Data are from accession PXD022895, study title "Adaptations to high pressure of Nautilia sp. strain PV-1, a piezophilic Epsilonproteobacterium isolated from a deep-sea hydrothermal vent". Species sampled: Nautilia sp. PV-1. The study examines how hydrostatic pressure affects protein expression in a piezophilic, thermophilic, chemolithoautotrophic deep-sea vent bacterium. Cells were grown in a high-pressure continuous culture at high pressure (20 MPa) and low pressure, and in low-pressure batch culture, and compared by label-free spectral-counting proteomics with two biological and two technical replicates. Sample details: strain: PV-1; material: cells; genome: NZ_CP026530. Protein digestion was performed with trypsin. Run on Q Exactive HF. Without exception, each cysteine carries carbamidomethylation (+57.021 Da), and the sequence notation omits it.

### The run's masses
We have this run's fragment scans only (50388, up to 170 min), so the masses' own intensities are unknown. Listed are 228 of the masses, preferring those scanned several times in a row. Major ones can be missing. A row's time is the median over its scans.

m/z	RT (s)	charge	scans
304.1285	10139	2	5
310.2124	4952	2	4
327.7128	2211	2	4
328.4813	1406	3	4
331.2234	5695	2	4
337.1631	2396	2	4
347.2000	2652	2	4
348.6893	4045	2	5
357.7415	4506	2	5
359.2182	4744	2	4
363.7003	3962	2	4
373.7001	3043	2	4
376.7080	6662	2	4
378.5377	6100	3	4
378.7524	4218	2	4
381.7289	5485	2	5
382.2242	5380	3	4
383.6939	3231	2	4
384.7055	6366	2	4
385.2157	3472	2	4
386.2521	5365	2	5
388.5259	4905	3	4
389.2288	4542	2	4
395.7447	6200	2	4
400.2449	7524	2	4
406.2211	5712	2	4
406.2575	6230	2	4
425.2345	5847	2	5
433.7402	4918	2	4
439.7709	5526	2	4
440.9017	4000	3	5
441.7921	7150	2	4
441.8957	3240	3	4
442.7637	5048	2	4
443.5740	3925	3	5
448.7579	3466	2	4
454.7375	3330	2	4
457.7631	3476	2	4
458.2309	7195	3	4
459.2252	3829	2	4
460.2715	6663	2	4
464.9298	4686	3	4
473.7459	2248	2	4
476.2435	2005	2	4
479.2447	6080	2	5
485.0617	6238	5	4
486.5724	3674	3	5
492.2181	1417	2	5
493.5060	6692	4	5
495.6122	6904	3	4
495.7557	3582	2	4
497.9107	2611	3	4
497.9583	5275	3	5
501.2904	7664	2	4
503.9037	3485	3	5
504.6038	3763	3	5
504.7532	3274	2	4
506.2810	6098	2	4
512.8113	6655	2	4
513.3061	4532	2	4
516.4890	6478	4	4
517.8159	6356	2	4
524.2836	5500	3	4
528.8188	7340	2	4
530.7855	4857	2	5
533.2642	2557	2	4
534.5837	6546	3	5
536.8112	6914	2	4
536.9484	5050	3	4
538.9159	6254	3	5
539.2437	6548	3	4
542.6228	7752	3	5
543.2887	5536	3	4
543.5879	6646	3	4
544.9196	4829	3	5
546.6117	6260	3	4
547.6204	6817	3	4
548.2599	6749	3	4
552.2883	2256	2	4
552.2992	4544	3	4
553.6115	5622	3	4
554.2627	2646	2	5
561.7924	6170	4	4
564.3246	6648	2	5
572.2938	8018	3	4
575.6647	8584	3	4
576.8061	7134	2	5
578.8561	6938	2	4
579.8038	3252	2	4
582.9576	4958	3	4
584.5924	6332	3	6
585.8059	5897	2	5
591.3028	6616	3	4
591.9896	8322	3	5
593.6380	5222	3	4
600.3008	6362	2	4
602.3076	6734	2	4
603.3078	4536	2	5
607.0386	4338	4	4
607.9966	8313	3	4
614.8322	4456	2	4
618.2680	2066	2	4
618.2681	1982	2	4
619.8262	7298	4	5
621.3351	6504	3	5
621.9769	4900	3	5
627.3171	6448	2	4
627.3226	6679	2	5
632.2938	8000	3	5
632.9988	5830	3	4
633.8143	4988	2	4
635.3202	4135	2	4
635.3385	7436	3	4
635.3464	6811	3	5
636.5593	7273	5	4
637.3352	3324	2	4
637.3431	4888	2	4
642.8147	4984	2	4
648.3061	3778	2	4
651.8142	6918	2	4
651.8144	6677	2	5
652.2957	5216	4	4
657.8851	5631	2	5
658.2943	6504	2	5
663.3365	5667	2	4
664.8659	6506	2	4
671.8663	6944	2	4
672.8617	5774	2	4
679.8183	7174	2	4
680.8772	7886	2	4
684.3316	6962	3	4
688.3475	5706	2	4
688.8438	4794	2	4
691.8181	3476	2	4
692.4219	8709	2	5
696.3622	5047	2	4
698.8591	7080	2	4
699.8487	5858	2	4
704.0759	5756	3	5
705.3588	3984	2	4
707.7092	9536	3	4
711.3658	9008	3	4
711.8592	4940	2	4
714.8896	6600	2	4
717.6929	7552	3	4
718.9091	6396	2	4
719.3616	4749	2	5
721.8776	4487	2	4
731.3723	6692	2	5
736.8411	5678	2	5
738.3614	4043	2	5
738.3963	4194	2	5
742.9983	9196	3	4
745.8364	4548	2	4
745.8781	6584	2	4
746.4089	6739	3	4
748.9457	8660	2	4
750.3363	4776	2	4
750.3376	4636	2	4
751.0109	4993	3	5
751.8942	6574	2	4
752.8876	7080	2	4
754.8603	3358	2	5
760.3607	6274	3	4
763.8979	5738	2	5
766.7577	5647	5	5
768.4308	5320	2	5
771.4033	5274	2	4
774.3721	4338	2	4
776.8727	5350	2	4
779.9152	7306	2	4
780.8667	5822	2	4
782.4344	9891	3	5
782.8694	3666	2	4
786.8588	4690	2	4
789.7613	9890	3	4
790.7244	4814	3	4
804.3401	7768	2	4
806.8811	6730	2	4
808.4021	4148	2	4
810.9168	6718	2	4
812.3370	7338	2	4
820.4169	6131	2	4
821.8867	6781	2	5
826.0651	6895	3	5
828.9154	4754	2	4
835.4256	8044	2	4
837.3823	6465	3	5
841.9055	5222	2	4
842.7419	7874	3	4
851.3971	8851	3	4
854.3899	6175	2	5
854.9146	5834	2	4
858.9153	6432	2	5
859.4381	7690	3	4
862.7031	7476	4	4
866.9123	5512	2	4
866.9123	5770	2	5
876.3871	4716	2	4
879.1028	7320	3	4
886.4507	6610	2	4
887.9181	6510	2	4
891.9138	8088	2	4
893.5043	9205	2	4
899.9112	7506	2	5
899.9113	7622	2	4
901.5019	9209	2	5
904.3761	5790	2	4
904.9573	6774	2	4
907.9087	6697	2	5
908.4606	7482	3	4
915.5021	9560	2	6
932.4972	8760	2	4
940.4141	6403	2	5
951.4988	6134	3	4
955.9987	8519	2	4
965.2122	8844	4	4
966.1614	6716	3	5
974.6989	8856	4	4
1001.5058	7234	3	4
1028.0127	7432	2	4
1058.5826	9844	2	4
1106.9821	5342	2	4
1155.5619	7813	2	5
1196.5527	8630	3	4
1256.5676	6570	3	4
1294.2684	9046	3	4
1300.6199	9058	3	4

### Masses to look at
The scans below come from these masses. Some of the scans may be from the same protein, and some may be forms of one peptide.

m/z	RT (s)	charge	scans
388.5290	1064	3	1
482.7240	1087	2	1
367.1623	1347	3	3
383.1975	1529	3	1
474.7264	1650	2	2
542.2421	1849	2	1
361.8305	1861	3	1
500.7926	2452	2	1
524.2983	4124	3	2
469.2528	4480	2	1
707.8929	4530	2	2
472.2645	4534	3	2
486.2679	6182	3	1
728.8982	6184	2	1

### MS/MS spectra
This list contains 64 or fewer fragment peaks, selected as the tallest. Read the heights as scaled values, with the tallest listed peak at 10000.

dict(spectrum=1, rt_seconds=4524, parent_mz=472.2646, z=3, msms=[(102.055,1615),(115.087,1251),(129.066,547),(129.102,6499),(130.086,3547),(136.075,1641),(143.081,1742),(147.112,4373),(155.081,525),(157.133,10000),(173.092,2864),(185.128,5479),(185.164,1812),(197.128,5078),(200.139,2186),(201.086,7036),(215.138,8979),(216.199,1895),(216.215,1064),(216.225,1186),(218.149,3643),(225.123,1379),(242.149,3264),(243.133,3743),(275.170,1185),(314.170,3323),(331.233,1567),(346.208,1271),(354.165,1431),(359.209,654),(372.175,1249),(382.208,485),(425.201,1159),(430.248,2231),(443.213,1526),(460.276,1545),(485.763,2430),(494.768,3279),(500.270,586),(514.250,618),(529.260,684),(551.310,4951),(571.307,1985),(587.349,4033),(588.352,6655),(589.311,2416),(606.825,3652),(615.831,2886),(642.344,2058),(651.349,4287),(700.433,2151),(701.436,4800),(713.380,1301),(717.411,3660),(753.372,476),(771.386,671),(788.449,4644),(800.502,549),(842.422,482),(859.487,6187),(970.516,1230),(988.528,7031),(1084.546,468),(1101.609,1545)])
Interpreted peaks: {"147.112": "y1", "218.149": "y2", "331.233": "y3", "460.276": "y4", "589.311": "y5", "717.411": "y6", "359.209": "y6++", "788.449": "y7", "859.487": "y8", "430.248": "y8++", "988.528": "y9", "494.768": "y9++", "1101.609": "y10", "551.310": "y10++", "615.831": "y11++", "651.349": "y12++", "185.128": "b2", "314.170": "b3", "1084.546": "b10", "129.102": "y1-H2O", "130.086": "y1-NH3", "200.139": "y2-H2O", "571.307": "y5-H2O", "970.516": "y9-H2O", "485.763": "y9-H2O++", "606.825": "y11-H2O++", "642.344": "y12-H2O++", "157.133": "a2", "173.092": "int. AE-CO", "201.086": "int. AE", "215.138": "int. EI-CO", "225.123": "int. EI-H2O", "243.133": "int. EI", "354.165": "int. EIE-H2O", "372.175": "int. EIE", "443.213": "int. AEIE", "500.270": "int. KEEL", "102.055": "imm E"}
Potential peptides: {"LAEIEAAKEELAK": "confident"}
Source protein: ATP synthase subunit b (atpF, B9L7Y2, Nautilia profundicola)
Apparently also in the isolation window: AAVLGAIAGAK, 2+, precursor 471.29. Ions: b2 143.081, b3 242.149, y3 275.170, y4 346.208, y7 587.349, y8 700.433

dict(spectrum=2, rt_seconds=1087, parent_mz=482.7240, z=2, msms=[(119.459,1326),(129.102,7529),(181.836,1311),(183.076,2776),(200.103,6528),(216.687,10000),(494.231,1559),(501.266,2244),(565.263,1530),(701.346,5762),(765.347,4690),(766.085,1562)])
Interpreted peaks: {"494.231": "y4", "565.263": "y5", "765.347": "y7", "200.103": "b2", "129.102": "y1-H2O", "501.266": "y5-CH4SO", "701.346": "y7-CH4SO", "183.076": "b2-NH3"}
Potential peptides: {"AQAEAAEM[+15.9949]K": "fairly confident"}
Source protein: ATP synthase subunit b (atpF, B9L7Y2, Nautilia profundicola)

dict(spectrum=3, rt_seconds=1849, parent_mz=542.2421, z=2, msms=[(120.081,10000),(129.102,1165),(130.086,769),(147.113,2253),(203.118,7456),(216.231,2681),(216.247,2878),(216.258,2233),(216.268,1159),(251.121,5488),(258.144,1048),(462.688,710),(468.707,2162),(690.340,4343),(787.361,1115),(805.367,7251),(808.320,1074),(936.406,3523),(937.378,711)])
Interpreted peaks: {"147.113": "y1", "690.340": "y5", "805.367": "y6", "936.406": "y7", "468.707": "y7++", "808.320": "b6", "937.378": "b7", "129.102": "y1-H2O", "130.086": "y1-NH3", "258.144": "y2-H2O", "787.361": "y6-H2O", "251.121": "a2", "120.081": "imm F"}
Potential peptides: {"FMDEREEK": "confident"}
Source protein: ATP synthase subunit b (atpF, B9L7Y2, Nautilia profundicola)

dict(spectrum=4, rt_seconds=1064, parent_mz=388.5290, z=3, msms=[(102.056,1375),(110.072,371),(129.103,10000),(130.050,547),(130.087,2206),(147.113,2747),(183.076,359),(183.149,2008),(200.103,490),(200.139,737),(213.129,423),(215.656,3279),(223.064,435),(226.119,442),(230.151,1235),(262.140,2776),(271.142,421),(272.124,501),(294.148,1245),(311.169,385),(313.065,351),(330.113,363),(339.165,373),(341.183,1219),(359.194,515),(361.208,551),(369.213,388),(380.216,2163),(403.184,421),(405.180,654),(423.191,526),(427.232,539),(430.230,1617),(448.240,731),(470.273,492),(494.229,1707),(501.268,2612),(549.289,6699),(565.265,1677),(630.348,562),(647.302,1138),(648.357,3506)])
Interpreted peaks: {"147.113": "y1", "294.148": "y2", "423.191": "y3", "494.229": "y4", "565.265": "y5", "200.139": "b2", "470.273": "b5", "129.103": "y1-H2O", "130.087": "y1-NH3", "230.151": "y2-CH4SO", "359.194": "y3-CH4SO", "405.180": "y3-H2O", "430.230": "y4-CH4SO", "501.268": "y5-CH4SO", "102.056": "imm E"}
Potential peptides: {"AKAQAEAAEM[+15.9949]K": "confident"}
Source protein: ATP synthase subunit b (atpF, B9L7Y2, Nautilia profundicola)

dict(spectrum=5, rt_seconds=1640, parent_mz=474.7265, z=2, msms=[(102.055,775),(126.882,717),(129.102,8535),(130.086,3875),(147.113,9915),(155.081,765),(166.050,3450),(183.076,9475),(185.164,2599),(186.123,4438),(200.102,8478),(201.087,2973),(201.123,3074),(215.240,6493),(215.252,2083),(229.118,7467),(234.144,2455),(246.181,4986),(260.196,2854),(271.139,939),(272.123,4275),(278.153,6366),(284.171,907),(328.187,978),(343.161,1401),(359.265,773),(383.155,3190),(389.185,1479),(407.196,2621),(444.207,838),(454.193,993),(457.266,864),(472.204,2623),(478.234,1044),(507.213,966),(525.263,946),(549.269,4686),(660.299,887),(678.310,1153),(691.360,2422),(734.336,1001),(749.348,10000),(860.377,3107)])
Against scan 2, this peptide measures about 16.00 Da lighter. Shared peaks include that scan's b2. Shifted by that mass: that scan's y4 to 478.234, y5 to 549.269, y7 to 749.348.
Interpreted peaks: {"147.113": "y1", "278.153": "y2", "407.196": "y3", "478.234": "y4", "549.269": "y5", "678.310": "y6", "749.348": "y7", "200.102": "b2", "271.139": "b3", "129.102": "y1-H2O", "130.086": "y1-NH3", "389.185": "y3-H2O", "660.299": "y6-H2O", "860.377": "y8-NH3", "183.076": "b2-NH3", "383.155": "b4-NH3", "454.193": "b5-NH3", "201.087": "int. AE", "272.123": "int. AEA", "343.161": "int. AEAA", "102.055": "imm E"}
Potential peptides: {"AQAEAAEMK": "confident"}
Source protein: ATP synthase subunit b (atpF, B9L7Y2, Nautilia profundicola)

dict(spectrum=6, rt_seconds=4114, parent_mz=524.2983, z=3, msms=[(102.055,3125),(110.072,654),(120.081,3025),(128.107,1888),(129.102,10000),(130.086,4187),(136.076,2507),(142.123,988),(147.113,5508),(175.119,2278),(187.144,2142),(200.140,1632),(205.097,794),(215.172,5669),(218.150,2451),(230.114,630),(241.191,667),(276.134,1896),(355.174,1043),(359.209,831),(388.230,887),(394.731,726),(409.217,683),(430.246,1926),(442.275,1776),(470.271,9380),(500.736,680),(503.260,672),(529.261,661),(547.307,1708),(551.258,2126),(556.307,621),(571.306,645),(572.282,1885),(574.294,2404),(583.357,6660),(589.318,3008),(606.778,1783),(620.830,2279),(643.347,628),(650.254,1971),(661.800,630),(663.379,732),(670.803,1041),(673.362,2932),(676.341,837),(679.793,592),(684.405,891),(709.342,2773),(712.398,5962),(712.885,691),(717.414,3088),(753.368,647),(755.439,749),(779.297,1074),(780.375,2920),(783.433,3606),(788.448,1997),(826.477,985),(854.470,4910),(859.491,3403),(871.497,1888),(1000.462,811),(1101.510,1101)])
Against scan 1, this peptide measures about 156.10 Da heavier. Shared peaks include that scan's y1, y2, y5, y6, y6++, y7, y8 and y8++. Moved by the same mass: scan 1's b3 to 470.271 (b4 here).
Interpreted peaks: {"147.113": "y1", "218.150": "y2", "589.318": "y5", "717.414": "y6", "359.209": "y6++", "788.448": "y7", "394.731": "y7++", "859.491": "y8", "430.246": "y8++", "470.271": "b4", "583.357": "b5", "712.398": "b6", "783.433": "b7", "854.470": "b8", "556.307": "b10++", "620.830": "b11++", "712.885": "b13++", "129.102": "y1-H2O", "130.086": "y1-NH3", "200.140": "y2-H2O", "571.306": "y5-H2O", "547.307": "b10-H2O++", "442.275": "a4", "684.405": "a6", "755.439": "a7", "826.477": "a8", "102.055": "imm E"}
Potential peptides: {"RLAEIEAAKEELAK": "confident"}
Source protein: ATP synthase subunit b (atpF, B9L7Y2, Nautilia profundicola)

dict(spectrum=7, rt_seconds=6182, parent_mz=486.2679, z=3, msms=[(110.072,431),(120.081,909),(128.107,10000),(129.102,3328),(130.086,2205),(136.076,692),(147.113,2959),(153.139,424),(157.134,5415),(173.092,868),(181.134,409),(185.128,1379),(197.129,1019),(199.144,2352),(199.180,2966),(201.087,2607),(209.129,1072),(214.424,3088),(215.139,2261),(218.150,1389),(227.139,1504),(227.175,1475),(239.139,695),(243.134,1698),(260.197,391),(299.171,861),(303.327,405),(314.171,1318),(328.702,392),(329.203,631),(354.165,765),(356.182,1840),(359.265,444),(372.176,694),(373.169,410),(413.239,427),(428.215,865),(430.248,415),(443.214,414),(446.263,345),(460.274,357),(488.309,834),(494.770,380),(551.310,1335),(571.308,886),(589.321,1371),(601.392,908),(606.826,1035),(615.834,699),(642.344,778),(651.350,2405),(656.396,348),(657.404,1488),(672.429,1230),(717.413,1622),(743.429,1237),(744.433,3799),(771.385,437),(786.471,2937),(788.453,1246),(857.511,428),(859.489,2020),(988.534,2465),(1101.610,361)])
Against scan 1, this peptide measures about 42.01 Da heavier. Recurring here: scan 1's y8, y8++, y9, y9++, y10, y10++, y11++ and y12++. Shifted by that mass: that scan's b2 to 227.139, b3 to 356.182.
Interpreted peaks: {"147.113": "y1", "218.150": "y2", "460.274": "y4", "589.321": "y5", "717.413": "y6", "788.453": "y7", "859.489": "y8", "430.248": "y8++", "988.534": "y9", "494.770": "y9++", "1101.610": "y10", "551.310": "y10++", "615.834": "y11++", "651.350": "y12++", "227.139": "b2", "356.182": "b3", "129.102": "y1-H2O", "130.086": "y1-NH3", "571.308": "y5-H2O", "606.826": "y11-H2O++", "642.344": "y12-H2O++", "209.129": "b2-H2O", "128.107": "a1", "199.144": "a2", "157.134": "int. LA-CO", "173.092": "int. AE-CO", "185.128": "int. LA", "201.087": "int. AE", "215.139": "int. EI-CO", "243.134": "int. EI", "314.171": "int. AEI", "354.165": "int. EIE-H2O", "372.176": "int. EIE", "443.214": "int. AEIE"}
Potential peptides: {"[+42.0106]-LAEIEAAKEELAK": "fairly confident"}
Source protein: ATP synthase subunit b (atpF, B9L7Y2, Nautilia profundicola)

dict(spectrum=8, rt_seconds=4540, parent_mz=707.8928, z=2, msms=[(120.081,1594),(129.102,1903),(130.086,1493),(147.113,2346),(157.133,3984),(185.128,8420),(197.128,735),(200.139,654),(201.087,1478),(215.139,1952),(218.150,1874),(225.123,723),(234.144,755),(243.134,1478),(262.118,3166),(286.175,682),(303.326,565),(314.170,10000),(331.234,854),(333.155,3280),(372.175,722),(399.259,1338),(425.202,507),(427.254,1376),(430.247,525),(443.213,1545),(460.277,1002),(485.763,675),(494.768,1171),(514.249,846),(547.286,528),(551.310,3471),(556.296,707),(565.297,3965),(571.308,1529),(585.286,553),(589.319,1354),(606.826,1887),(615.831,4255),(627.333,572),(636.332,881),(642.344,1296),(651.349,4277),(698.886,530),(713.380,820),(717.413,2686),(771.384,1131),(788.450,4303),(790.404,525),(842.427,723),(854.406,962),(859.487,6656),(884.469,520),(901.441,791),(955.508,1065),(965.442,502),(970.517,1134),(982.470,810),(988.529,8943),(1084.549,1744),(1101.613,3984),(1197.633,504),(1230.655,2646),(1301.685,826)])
The same neutral mass as scan 1, at another charge and at about the same time. The peaks in common include that scan's y8, y8++, y9, y9++, y10, y10++, y11++ and y12++.
Interpreted peaks: {"147.113": "y1", "218.150": "y2", "331.234": "y3", "460.277": "y4", "589.319": "y5", "717.413": "y6", "788.450": "y7", "859.487": "y8", "430.247": "y8++", "988.529": "y9", "494.768": "y9++", "1101.613": "y10", "551.310": "y10++", "1230.655": "y11", "615.831": "y11++", "1301.685": "y12", "651.349": "y12++", "185.128": "b2", "314.170": "b3", "427.254": "b4", "556.296": "b5", "627.333": "b6", "955.508": "b9", "1084.549": "b10", "1197.633": "b11", "129.102": "y1-H2O", "130.086": "y1-NH3", "200.139": "y2-H2O", "571.308": "y5-H2O", "970.517": "y9-H2O", "485.763": "y9-H2O++", "606.826": "y11-H2O++", "642.344": "y12-H2O++", "157.133": "a2", "286.175": "a3", "399.259": "a4", "698.886": "precursor-H2O++", "201.087": "int. AE", "215.139": "int. EI-CO", "225.123": "int. EI-H2O", "243.134": "int. EI", "372.175": "int. EIE", "443.213": "int. AEIE"}
Potential peptides: {"LAEIEAAKEELAK": "confident"}
Source protein: ATP synthase subunit b (atpF, B9L7Y2, Nautilia profundicola)
Apparently also in the isolation window: FNAVQM[+15.9949]AAPSFSK, 2+, precursor 707.35. Ions: y2 234.144, b2 262.118, b3 333.155, y5 565.297, y6 636.332, y8 854.406, y9 982.470

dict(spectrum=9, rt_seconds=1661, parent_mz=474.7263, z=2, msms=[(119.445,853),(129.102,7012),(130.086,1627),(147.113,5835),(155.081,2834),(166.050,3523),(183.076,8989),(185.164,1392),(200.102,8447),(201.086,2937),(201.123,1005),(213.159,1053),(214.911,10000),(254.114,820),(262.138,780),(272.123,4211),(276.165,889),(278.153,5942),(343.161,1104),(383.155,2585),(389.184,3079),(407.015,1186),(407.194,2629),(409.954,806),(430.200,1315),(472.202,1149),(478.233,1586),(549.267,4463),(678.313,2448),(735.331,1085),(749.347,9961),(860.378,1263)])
The same precursor as scan 5 and at about the same time. The peaks in common include that scan's b2, y1, y2, y3, y4, y5, y6 and y7.
Interpreted peaks: {"147.113": "y1", "278.153": "y2", "407.194": "y3", "478.233": "y4", "549.267": "y5", "678.313": "y6", "749.347": "y7", "200.102": "b2", "129.102": "y1-H2O", "130.086": "y1-NH3", "389.184": "y3-H2O", "860.378": "y8-NH3", "430.200": "y8-H2O++", "183.076": "b2-NH3", "254.114": "b3-NH3", "383.155": "b4-NH3", "201.086": "int. AE", "272.123": "int. AEA", "343.161": "int. AEAA"}
Potential peptides: {"AQAEAAEMK": "confident"}
Source protein: ATP synthase subunit b (atpF, B9L7Y2, Nautilia profundicola)

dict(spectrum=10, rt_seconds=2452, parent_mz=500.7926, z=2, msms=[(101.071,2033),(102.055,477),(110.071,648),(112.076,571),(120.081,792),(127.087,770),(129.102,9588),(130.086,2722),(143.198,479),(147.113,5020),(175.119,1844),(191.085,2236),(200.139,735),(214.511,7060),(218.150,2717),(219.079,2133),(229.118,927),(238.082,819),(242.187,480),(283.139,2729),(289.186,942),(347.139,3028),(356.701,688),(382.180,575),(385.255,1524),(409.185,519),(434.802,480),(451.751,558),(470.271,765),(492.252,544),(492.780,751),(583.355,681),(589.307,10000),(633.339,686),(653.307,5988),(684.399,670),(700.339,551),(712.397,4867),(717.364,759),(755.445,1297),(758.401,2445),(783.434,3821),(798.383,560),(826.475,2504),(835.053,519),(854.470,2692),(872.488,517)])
Compared with scan 6, this peptide measures about 570.30 Da lighter. The peaks in common include that scan's b4, b5, b6, b7, b8, y1 and y2. Moved by the same mass: that scan's y8 to 289.186 (y3 here).
Interpreted peaks: {"147.113": "y1", "218.150": "y2", "289.186": "y3", "470.271": "b4", "583.355": "b5", "712.397": "b6", "356.701": "b6++", "783.434": "b7", "854.470": "b8", "129.102": "y1-H2O", "130.086": "y1-NH3", "200.139": "y2-H2O", "684.399": "a6", "755.445": "a7", "826.475": "a8", "102.055": "imm E"}
Potential peptides: {"RLAEIEAAK": "fairly confident"}
Source protein: ATP synthase subunit b (atpF, B9L7Y2, Nautilia profundicola)

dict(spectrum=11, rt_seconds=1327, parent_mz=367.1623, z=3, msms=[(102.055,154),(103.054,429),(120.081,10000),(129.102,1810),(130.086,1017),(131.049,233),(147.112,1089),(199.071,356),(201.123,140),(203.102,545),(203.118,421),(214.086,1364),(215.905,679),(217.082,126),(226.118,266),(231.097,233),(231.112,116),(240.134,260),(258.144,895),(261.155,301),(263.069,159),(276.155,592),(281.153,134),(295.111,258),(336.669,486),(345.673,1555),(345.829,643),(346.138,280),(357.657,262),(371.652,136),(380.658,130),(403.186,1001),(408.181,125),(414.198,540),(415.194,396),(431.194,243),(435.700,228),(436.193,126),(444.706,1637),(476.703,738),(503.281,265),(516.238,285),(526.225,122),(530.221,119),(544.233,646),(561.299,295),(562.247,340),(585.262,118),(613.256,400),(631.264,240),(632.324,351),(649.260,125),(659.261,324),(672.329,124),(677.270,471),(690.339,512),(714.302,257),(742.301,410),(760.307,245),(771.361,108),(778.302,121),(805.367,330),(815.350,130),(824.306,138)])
Compared with scan 3, the neutral mass is about 16.00 Da heavier. Recurring here: that scan's y1, y5 and y6. Moved by the same mass, divided by the ion's charge: that scan's y7++ to 476.703.
Interpreted peaks: {"147.112": "y1", "276.155": "y2", "203.102": "y3++", "561.299": "y4", "281.153": "y4++", "690.339": "y5", "345.673": "y5++", "805.367": "y6", "403.186": "y6++", "476.703": "y7++", "295.111": "b2", "129.102": "y1-H2O", "130.086": "y1-NH3", "258.144": "y2-H2O", "672.329": "y5-H2O", "336.669": "y5-H2O++", "444.706": "y7-CH4SO++", "231.112": "b2-CH4SO", "346.138": "b3-CH4SO", "677.270": "b5-H2O", "345.829": "precursor-CH4SO+++", "263.069": "int. M[+15.9949]D", "415.194": "int. ERE", "530.221": "int. DERE", "544.233": "int. EREE", "102.055": "imm E", "120.081": "imm F"}
Potential peptides: {"FM[+15.9949]DEREEK": "confident"}
Source protein: ATP synthase subunit b (atpF, B9L7Y2, Nautilia profundicola)

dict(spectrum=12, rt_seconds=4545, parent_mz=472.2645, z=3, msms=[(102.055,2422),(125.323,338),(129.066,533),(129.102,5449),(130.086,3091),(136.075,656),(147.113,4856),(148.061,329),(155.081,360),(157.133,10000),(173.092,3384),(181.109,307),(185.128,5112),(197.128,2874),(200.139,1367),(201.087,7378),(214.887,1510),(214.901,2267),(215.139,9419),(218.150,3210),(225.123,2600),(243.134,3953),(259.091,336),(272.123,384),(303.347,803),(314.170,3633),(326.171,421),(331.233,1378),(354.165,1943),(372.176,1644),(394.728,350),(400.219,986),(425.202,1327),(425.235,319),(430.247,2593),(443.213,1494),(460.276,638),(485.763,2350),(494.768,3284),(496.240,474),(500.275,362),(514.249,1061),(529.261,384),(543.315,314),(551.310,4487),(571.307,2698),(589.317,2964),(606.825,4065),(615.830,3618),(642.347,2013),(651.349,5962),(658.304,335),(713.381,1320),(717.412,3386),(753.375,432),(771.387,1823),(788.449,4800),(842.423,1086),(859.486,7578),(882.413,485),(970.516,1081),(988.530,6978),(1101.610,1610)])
The same precursor as scan 1 and at about the same time. Shared peaks include scan 1's y8, y8++, y9, y9++, y10, y10++, y11++ and y12++.
Interpreted peaks: {"147.113": "y1", "218.150": "y2", "331.233": "y3", "460.276": "y4", "589.317": "y5", "717.412": "y6", "788.449": "y7", "394.728": "y7++", "859.486": "y8", "430.247": "y8++", "988.530": "y9", "494.768": "y9++", "1101.610": "y10", "551.310": "y10++", "615.830": "y11++", "651.349": "y12++", "185.128": "b2", "314.170": "b3", "129.102": "y1-H2O", "130.086": "y1-NH3", "200.139": "y2-H2O", "571.307": "y5-H2O", "970.516": "y9-H2O", "485.763": "y9-H2O++", "606.825": "y11-H2O++", "642.347": "y12-H2O++", "157.133": "a2", "173.092": "int. AE-CO", "201.087": "int. AE", "215.139": "int. EI-CO", "225.123": "int. EI-H2O", "243.134": "int. EI", "259.091": "int. EE", "272.123": "int. EAA", "354.165": "int. EIE-H2O", "372.176": "int. EIE", "400.219": "int. EAAK", "443.213": "int. AEIE", "102.055": "imm E"}
Potential peptides: {"LAEIEAAKEELAK": "confident"}
Source protein: ATP synthase subunit b (atpF, B9L7Y2, Nautilia profundicola)

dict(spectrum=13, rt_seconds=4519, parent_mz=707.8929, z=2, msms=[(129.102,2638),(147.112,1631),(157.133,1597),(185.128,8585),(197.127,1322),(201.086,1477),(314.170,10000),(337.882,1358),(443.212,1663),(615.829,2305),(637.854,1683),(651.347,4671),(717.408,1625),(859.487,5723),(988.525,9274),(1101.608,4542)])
Same precursor as scan 8 and at about the same time. Recurring here: that scan's b3, y1, y6, y8, y9, y10, y11++ and y12++.
Interpreted peaks: {"147.112": "y1", "717.408": "y6", "859.487": "y8", "988.525": "y9", "1101.608": "y10", "615.829": "y11++", "651.347": "y12++", "185.128": "b2", "314.170": "b3", "129.102": "y1-H2O", "157.133": "a2", "201.086": "int. AE", "443.212": "int. AEIE"}
Potential peptides: {"LAEIEAAKEELAK": "confident"}
Source protein: ATP synthase subunit b (atpF, B9L7Y2, Nautilia profundicola)

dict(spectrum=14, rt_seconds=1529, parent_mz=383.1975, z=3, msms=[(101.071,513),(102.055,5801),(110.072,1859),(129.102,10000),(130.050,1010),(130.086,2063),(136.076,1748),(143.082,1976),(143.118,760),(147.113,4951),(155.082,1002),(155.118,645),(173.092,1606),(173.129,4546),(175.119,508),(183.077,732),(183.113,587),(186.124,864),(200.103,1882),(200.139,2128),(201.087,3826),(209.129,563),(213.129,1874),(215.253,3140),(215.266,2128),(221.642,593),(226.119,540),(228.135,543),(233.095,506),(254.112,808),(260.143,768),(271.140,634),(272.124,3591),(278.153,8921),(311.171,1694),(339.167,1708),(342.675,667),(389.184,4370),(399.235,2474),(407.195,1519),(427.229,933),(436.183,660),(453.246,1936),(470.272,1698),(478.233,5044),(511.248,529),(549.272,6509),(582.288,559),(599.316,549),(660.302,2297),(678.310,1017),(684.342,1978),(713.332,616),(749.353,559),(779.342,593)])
Relative to scan 4, the neutral mass is about 15.99 Da lighter. Recurring here: scan 4's b2, b5 and y1. Moved by the same mass: scan 4's y2 to 278.153, y3 to 407.195, y4 to 478.233, y5 to 549.272.
Interpreted peaks: {"147.113": "y1", "278.153": "y2", "407.195": "y3", "478.233": "y4", "549.272": "y5", "678.310": "y6", "749.353": "y7", "200.139": "b2", "399.235": "b4", "470.272": "b5", "599.316": "b6", "129.102": "y1-H2O", "130.086": "y1-NH3", "260.143": "y2-H2O", "389.184": "y3-H2O", "660.302": "y6-H2O", "183.113": "b2-NH3", "453.246": "b5-NH3", "582.288": "b6-NH3", "143.082": "int. AA", "173.092": "int. AE-CO", "183.077": "int. AE-H2O", "200.103": "int. AQ", "201.087": "int. AE", "254.112": "int. AEA-H2O", "271.140": "int. AQA", "272.124": "int. AEA", "101.071": "imm Q", "102.055": "imm E"}
Potential peptides: {"AKAQAEAAEMK": "confident"}
Source protein: ATP synthase subunit b (atpF, B9L7Y2, Nautilia profundicola)

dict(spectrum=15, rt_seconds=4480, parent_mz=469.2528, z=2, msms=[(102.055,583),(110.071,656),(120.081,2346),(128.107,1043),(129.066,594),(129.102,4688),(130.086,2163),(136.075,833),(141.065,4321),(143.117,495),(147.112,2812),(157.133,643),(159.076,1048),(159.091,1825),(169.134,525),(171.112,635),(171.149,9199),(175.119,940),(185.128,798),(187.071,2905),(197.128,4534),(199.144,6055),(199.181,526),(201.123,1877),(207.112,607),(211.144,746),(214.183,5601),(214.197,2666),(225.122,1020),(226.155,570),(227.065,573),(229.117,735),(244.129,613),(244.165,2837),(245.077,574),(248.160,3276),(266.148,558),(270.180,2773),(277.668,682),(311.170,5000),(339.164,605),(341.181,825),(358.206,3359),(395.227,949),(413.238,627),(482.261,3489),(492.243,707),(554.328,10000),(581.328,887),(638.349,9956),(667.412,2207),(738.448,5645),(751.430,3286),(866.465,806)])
Interpreted peaks: {"147.112": "y1", "248.160": "y2", "395.227": "y3", "482.261": "y4", "581.328": "y5", "638.349": "y6", "751.430": "y7", "866.465": "y8", "187.071": "b2", "129.102": "y1-H2O", "130.086": "y1-NH3", "339.164": "b4-H2O", "159.076": "a2", "244.129": "int. GVS", "270.180": "int. LGV", "120.081": "imm F"}
Potential peptides: {"ADLGVSFTK": "confident"}
Source protein: Bifunctional NAD(P)H-hydrate repair enzyme (nnrD, B9L6W8, Nautilia profundicola)

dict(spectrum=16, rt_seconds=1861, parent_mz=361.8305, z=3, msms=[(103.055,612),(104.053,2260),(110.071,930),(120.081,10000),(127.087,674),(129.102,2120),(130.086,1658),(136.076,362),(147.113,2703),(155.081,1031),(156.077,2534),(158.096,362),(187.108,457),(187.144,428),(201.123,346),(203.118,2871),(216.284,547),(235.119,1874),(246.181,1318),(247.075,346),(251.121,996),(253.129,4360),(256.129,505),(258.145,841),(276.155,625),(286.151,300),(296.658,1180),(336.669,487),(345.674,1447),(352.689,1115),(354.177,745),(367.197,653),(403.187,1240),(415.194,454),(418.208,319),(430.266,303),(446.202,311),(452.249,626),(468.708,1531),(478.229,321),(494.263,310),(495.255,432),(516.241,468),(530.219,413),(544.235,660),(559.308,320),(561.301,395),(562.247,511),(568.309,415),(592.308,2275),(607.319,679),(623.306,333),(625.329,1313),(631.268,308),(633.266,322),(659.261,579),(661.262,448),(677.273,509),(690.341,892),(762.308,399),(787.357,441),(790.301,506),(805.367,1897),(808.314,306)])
Same neutral mass as scan 3, in a different charge state and at about the same time. Shared peaks include that scan's y1, y5, y6 and y7++.
Interpreted peaks: {"147.113": "y1", "276.155": "y2", "561.301": "y4", "690.341": "y5", "345.674": "y5++", "805.367": "y6", "403.187": "y6++", "468.708": "y7++", "129.102": "y1-H2O", "130.086": "y1-NH3", "258.145": "y2-H2O", "336.669": "y5-H2O++", "787.357": "y6-H2O", "251.121": "a2", "247.075": "int. MD", "286.151": "int. ER", "415.194": "int. ERE", "530.219": "int. DERE", "544.235": "int. EREE", "104.053": "imm M", "120.081": "imm F"}
Potential peptides: {"FMDEREEK": "confident"}
Source protein: ATP synthase subunit b (atpF, B9L7Y2, Nautilia profundicola)

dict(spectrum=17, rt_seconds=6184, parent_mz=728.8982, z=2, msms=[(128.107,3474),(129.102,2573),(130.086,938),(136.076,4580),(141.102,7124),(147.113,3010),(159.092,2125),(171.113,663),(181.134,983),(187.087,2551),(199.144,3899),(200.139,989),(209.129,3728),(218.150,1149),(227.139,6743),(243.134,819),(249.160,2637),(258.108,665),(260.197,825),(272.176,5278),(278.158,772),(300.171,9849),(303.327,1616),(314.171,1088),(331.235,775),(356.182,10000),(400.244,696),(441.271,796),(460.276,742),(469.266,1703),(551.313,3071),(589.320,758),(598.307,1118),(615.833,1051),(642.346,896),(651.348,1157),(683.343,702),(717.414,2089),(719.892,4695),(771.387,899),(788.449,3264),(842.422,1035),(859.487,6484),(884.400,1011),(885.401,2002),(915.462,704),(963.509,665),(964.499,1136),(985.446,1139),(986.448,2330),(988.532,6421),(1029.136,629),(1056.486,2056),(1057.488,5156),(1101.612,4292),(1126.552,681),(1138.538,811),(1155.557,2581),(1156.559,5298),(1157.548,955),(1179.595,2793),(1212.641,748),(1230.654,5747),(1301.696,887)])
The same neutral mass as scan 7, at another charge and at about the same time. Shared peaks include scan 7's y6, y7, y8, y9, y10, y10++, y11++ and y12++.
Interpreted peaks: {"147.113": "y1", "218.150": "y2", "331.235": "y3", "460.276": "y4", "589.320": "y5", "717.414": "y6", "788.449": "y7", "859.487": "y8", "988.532": "y9", "1101.612": "y10", "551.313": "y10++", "1230.654": "y11", "615.833": "y11++", "1301.696": "y12", "651.348": "y12++", "227.139": "b2", "356.182": "b3", "469.266": "b4", "598.307": "b5", "1126.552": "b10", "129.102": "y1-H2O", "130.086": "y1-NH3", "200.139": "y2-H2O", "1212.641": "y11-H2O", "642.346": "y12-H2O++", "209.129": "b2-H2O", "128.107": "a1", "199.144": "a2", "441.271": "a4", "719.892": "precursor-H2O++", "243.134": "int. EI", "314.171": "int. AEI"}
Potential peptides: {"[+42.0106]-LAEIEAAKEELAK": "fairly confident"}
Source protein: ATP synthase subunit b (atpF, B9L7Y2, Nautilia profundicola)

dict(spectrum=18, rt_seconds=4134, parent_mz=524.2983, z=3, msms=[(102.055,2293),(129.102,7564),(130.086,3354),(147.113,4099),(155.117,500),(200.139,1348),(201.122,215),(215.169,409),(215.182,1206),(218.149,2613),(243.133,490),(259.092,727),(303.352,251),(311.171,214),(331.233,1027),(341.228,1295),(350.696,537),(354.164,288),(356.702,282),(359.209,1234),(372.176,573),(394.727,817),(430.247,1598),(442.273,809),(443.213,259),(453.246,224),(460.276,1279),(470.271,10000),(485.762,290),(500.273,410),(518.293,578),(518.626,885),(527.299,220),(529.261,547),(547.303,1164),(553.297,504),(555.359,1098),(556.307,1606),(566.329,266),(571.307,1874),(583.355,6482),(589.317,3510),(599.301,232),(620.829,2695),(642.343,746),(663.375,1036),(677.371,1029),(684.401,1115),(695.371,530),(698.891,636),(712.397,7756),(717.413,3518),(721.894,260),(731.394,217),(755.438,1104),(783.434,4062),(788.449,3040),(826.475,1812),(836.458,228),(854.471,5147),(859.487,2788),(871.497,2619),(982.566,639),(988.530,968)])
The same precursor as scan 6 and at about the same time. The peaks in common include that scan's y2, y5, y6, y6++, y7, y7++, y8 and y8++.
Interpreted peaks: {"147.113": "y1", "218.149": "y2", "331.233": "y3", "460.276": "y4", "589.317": "y5", "717.413": "y6", "359.209": "y6++", "788.449": "y7", "394.727": "y7++", "859.487": "y8", "430.247": "y8++", "988.530": "y9", "341.228": "b3", "470.271": "b4", "583.355": "b5", "712.397": "b6", "356.702": "b6++", "783.434": "b7", "854.471": "b8", "982.566": "b9", "556.307": "b10++", "620.829": "b11++", "677.371": "b12++", "129.102": "y1-H2O", "130.086": "y1-NH3", "200.139": "y2-H2O", "201.122": "y2-NH3", "571.307": "y5-H2O", "350.696": "y6-NH3++", "485.762": "y9-H2O++", "642.343": "y12-H2O++", "698.891": "y13-H2O++", "453.246": "b4-NH3", "566.329": "b5-NH3", "695.371": "b6-NH3", "836.458": "b8-H2O", "547.303": "b10-H2O++", "442.273": "a4", "555.359": "a5", "684.401": "a6", "755.438": "a7", "826.475": "a8", "518.293": "precursor-H2O+++", "518.626": "precursor-NH3+++", "243.133": "int. EI", "259.092": "int. EE", "354.164": "int. EIE-H2O", "372.176": "int. EIE", "443.213": "int. AEIE", "500.273": "int. KEEL", "102.055": "imm E"}
Potential peptides: {"RLAEIEAAKEELAK": "confident"}
Source protein: ATP synthase subunit b (atpF, B9L7Y2, Nautilia profundicola)

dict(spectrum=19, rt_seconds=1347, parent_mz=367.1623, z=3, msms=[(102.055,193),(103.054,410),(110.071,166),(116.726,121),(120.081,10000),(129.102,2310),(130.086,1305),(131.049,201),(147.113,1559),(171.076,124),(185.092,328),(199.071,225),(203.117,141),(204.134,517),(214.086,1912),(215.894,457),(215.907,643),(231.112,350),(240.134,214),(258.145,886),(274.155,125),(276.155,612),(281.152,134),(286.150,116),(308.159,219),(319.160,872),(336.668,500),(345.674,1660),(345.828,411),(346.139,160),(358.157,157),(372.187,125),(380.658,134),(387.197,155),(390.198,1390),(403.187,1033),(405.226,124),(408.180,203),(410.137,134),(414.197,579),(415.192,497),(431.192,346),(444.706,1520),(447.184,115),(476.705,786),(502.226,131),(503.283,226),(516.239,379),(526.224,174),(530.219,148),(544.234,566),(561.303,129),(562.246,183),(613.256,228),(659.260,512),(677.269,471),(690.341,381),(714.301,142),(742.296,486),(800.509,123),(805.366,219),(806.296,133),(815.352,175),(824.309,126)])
The same precursor as scan 11 and at about the same time. Recurring here: that scan's y2, y4, y4++, y5, y5++, y6, y6++ and y7++.
Interpreted peaks: {"147.113": "y1", "276.155": "y2", "561.303": "y4", "281.152": "y4++", "690.341": "y5", "345.674": "y5++", "805.366": "y6", "403.187": "y6++", "476.705": "y7++", "410.137": "b3", "129.102": "y1-H2O", "130.086": "y1-NH3", "258.145": "y2-H2O", "336.668": "y5-H2O++", "444.706": "y7-CH4SO++", "231.112": "b2-CH4SO", "346.139": "b3-CH4SO", "677.269": "b5-H2O", "345.828": "precursor-CH4SO+++", "286.150": "int. ER", "415.192": "int. ERE", "530.219": "int. DERE", "544.234": "int. EREE", "102.055": "imm E", "120.081": "imm F"}
Potential peptides: {"FM[+15.9949]DEREEK": "confident"}
Source protein: ATP synthase subunit b (atpF, B9L7Y2, Nautilia profundicola)

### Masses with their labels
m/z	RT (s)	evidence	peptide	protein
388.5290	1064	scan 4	AKAQAEAAEM[+15.9949]K	atpF
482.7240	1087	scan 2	AQAEAAEM[+15.9949]K	atpF
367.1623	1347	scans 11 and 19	FM[+15.9949]DEREEK	atpF
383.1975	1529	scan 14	AKAQAEAAEMK	atpF
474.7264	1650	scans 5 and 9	AQAEAAEMK	atpF
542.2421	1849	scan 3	FMDEREEK	atpF
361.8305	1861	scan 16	FMDEREEK	atpF
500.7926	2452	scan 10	RLAEIEAAK	atpF
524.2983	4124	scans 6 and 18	RLAEIEAAKEELAK	atpF
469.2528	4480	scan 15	ADLGVSFTK	nnrD
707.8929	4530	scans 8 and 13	LAEIEAAKEELAK	atpF
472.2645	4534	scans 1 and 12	LAEIEAAKEELAK	atpF
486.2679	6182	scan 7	[+42.0106]-LAEIEAAKEELAK	atpF
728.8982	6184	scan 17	[+42.0106]-LAEIEAAKEELAK	atpF

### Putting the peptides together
- Scans 1, 2, 3, 4, 5, 6, 7, 8, 9, 10, 11, 12, 13, 14, 16, 17, 18 and 19: 6 peptides of ATP synthase subunit b (atpF, B9L7Y2, Nautilia profundicola). These scans cover residues 34-41, 83-93 and 96-109 of its 141 residues.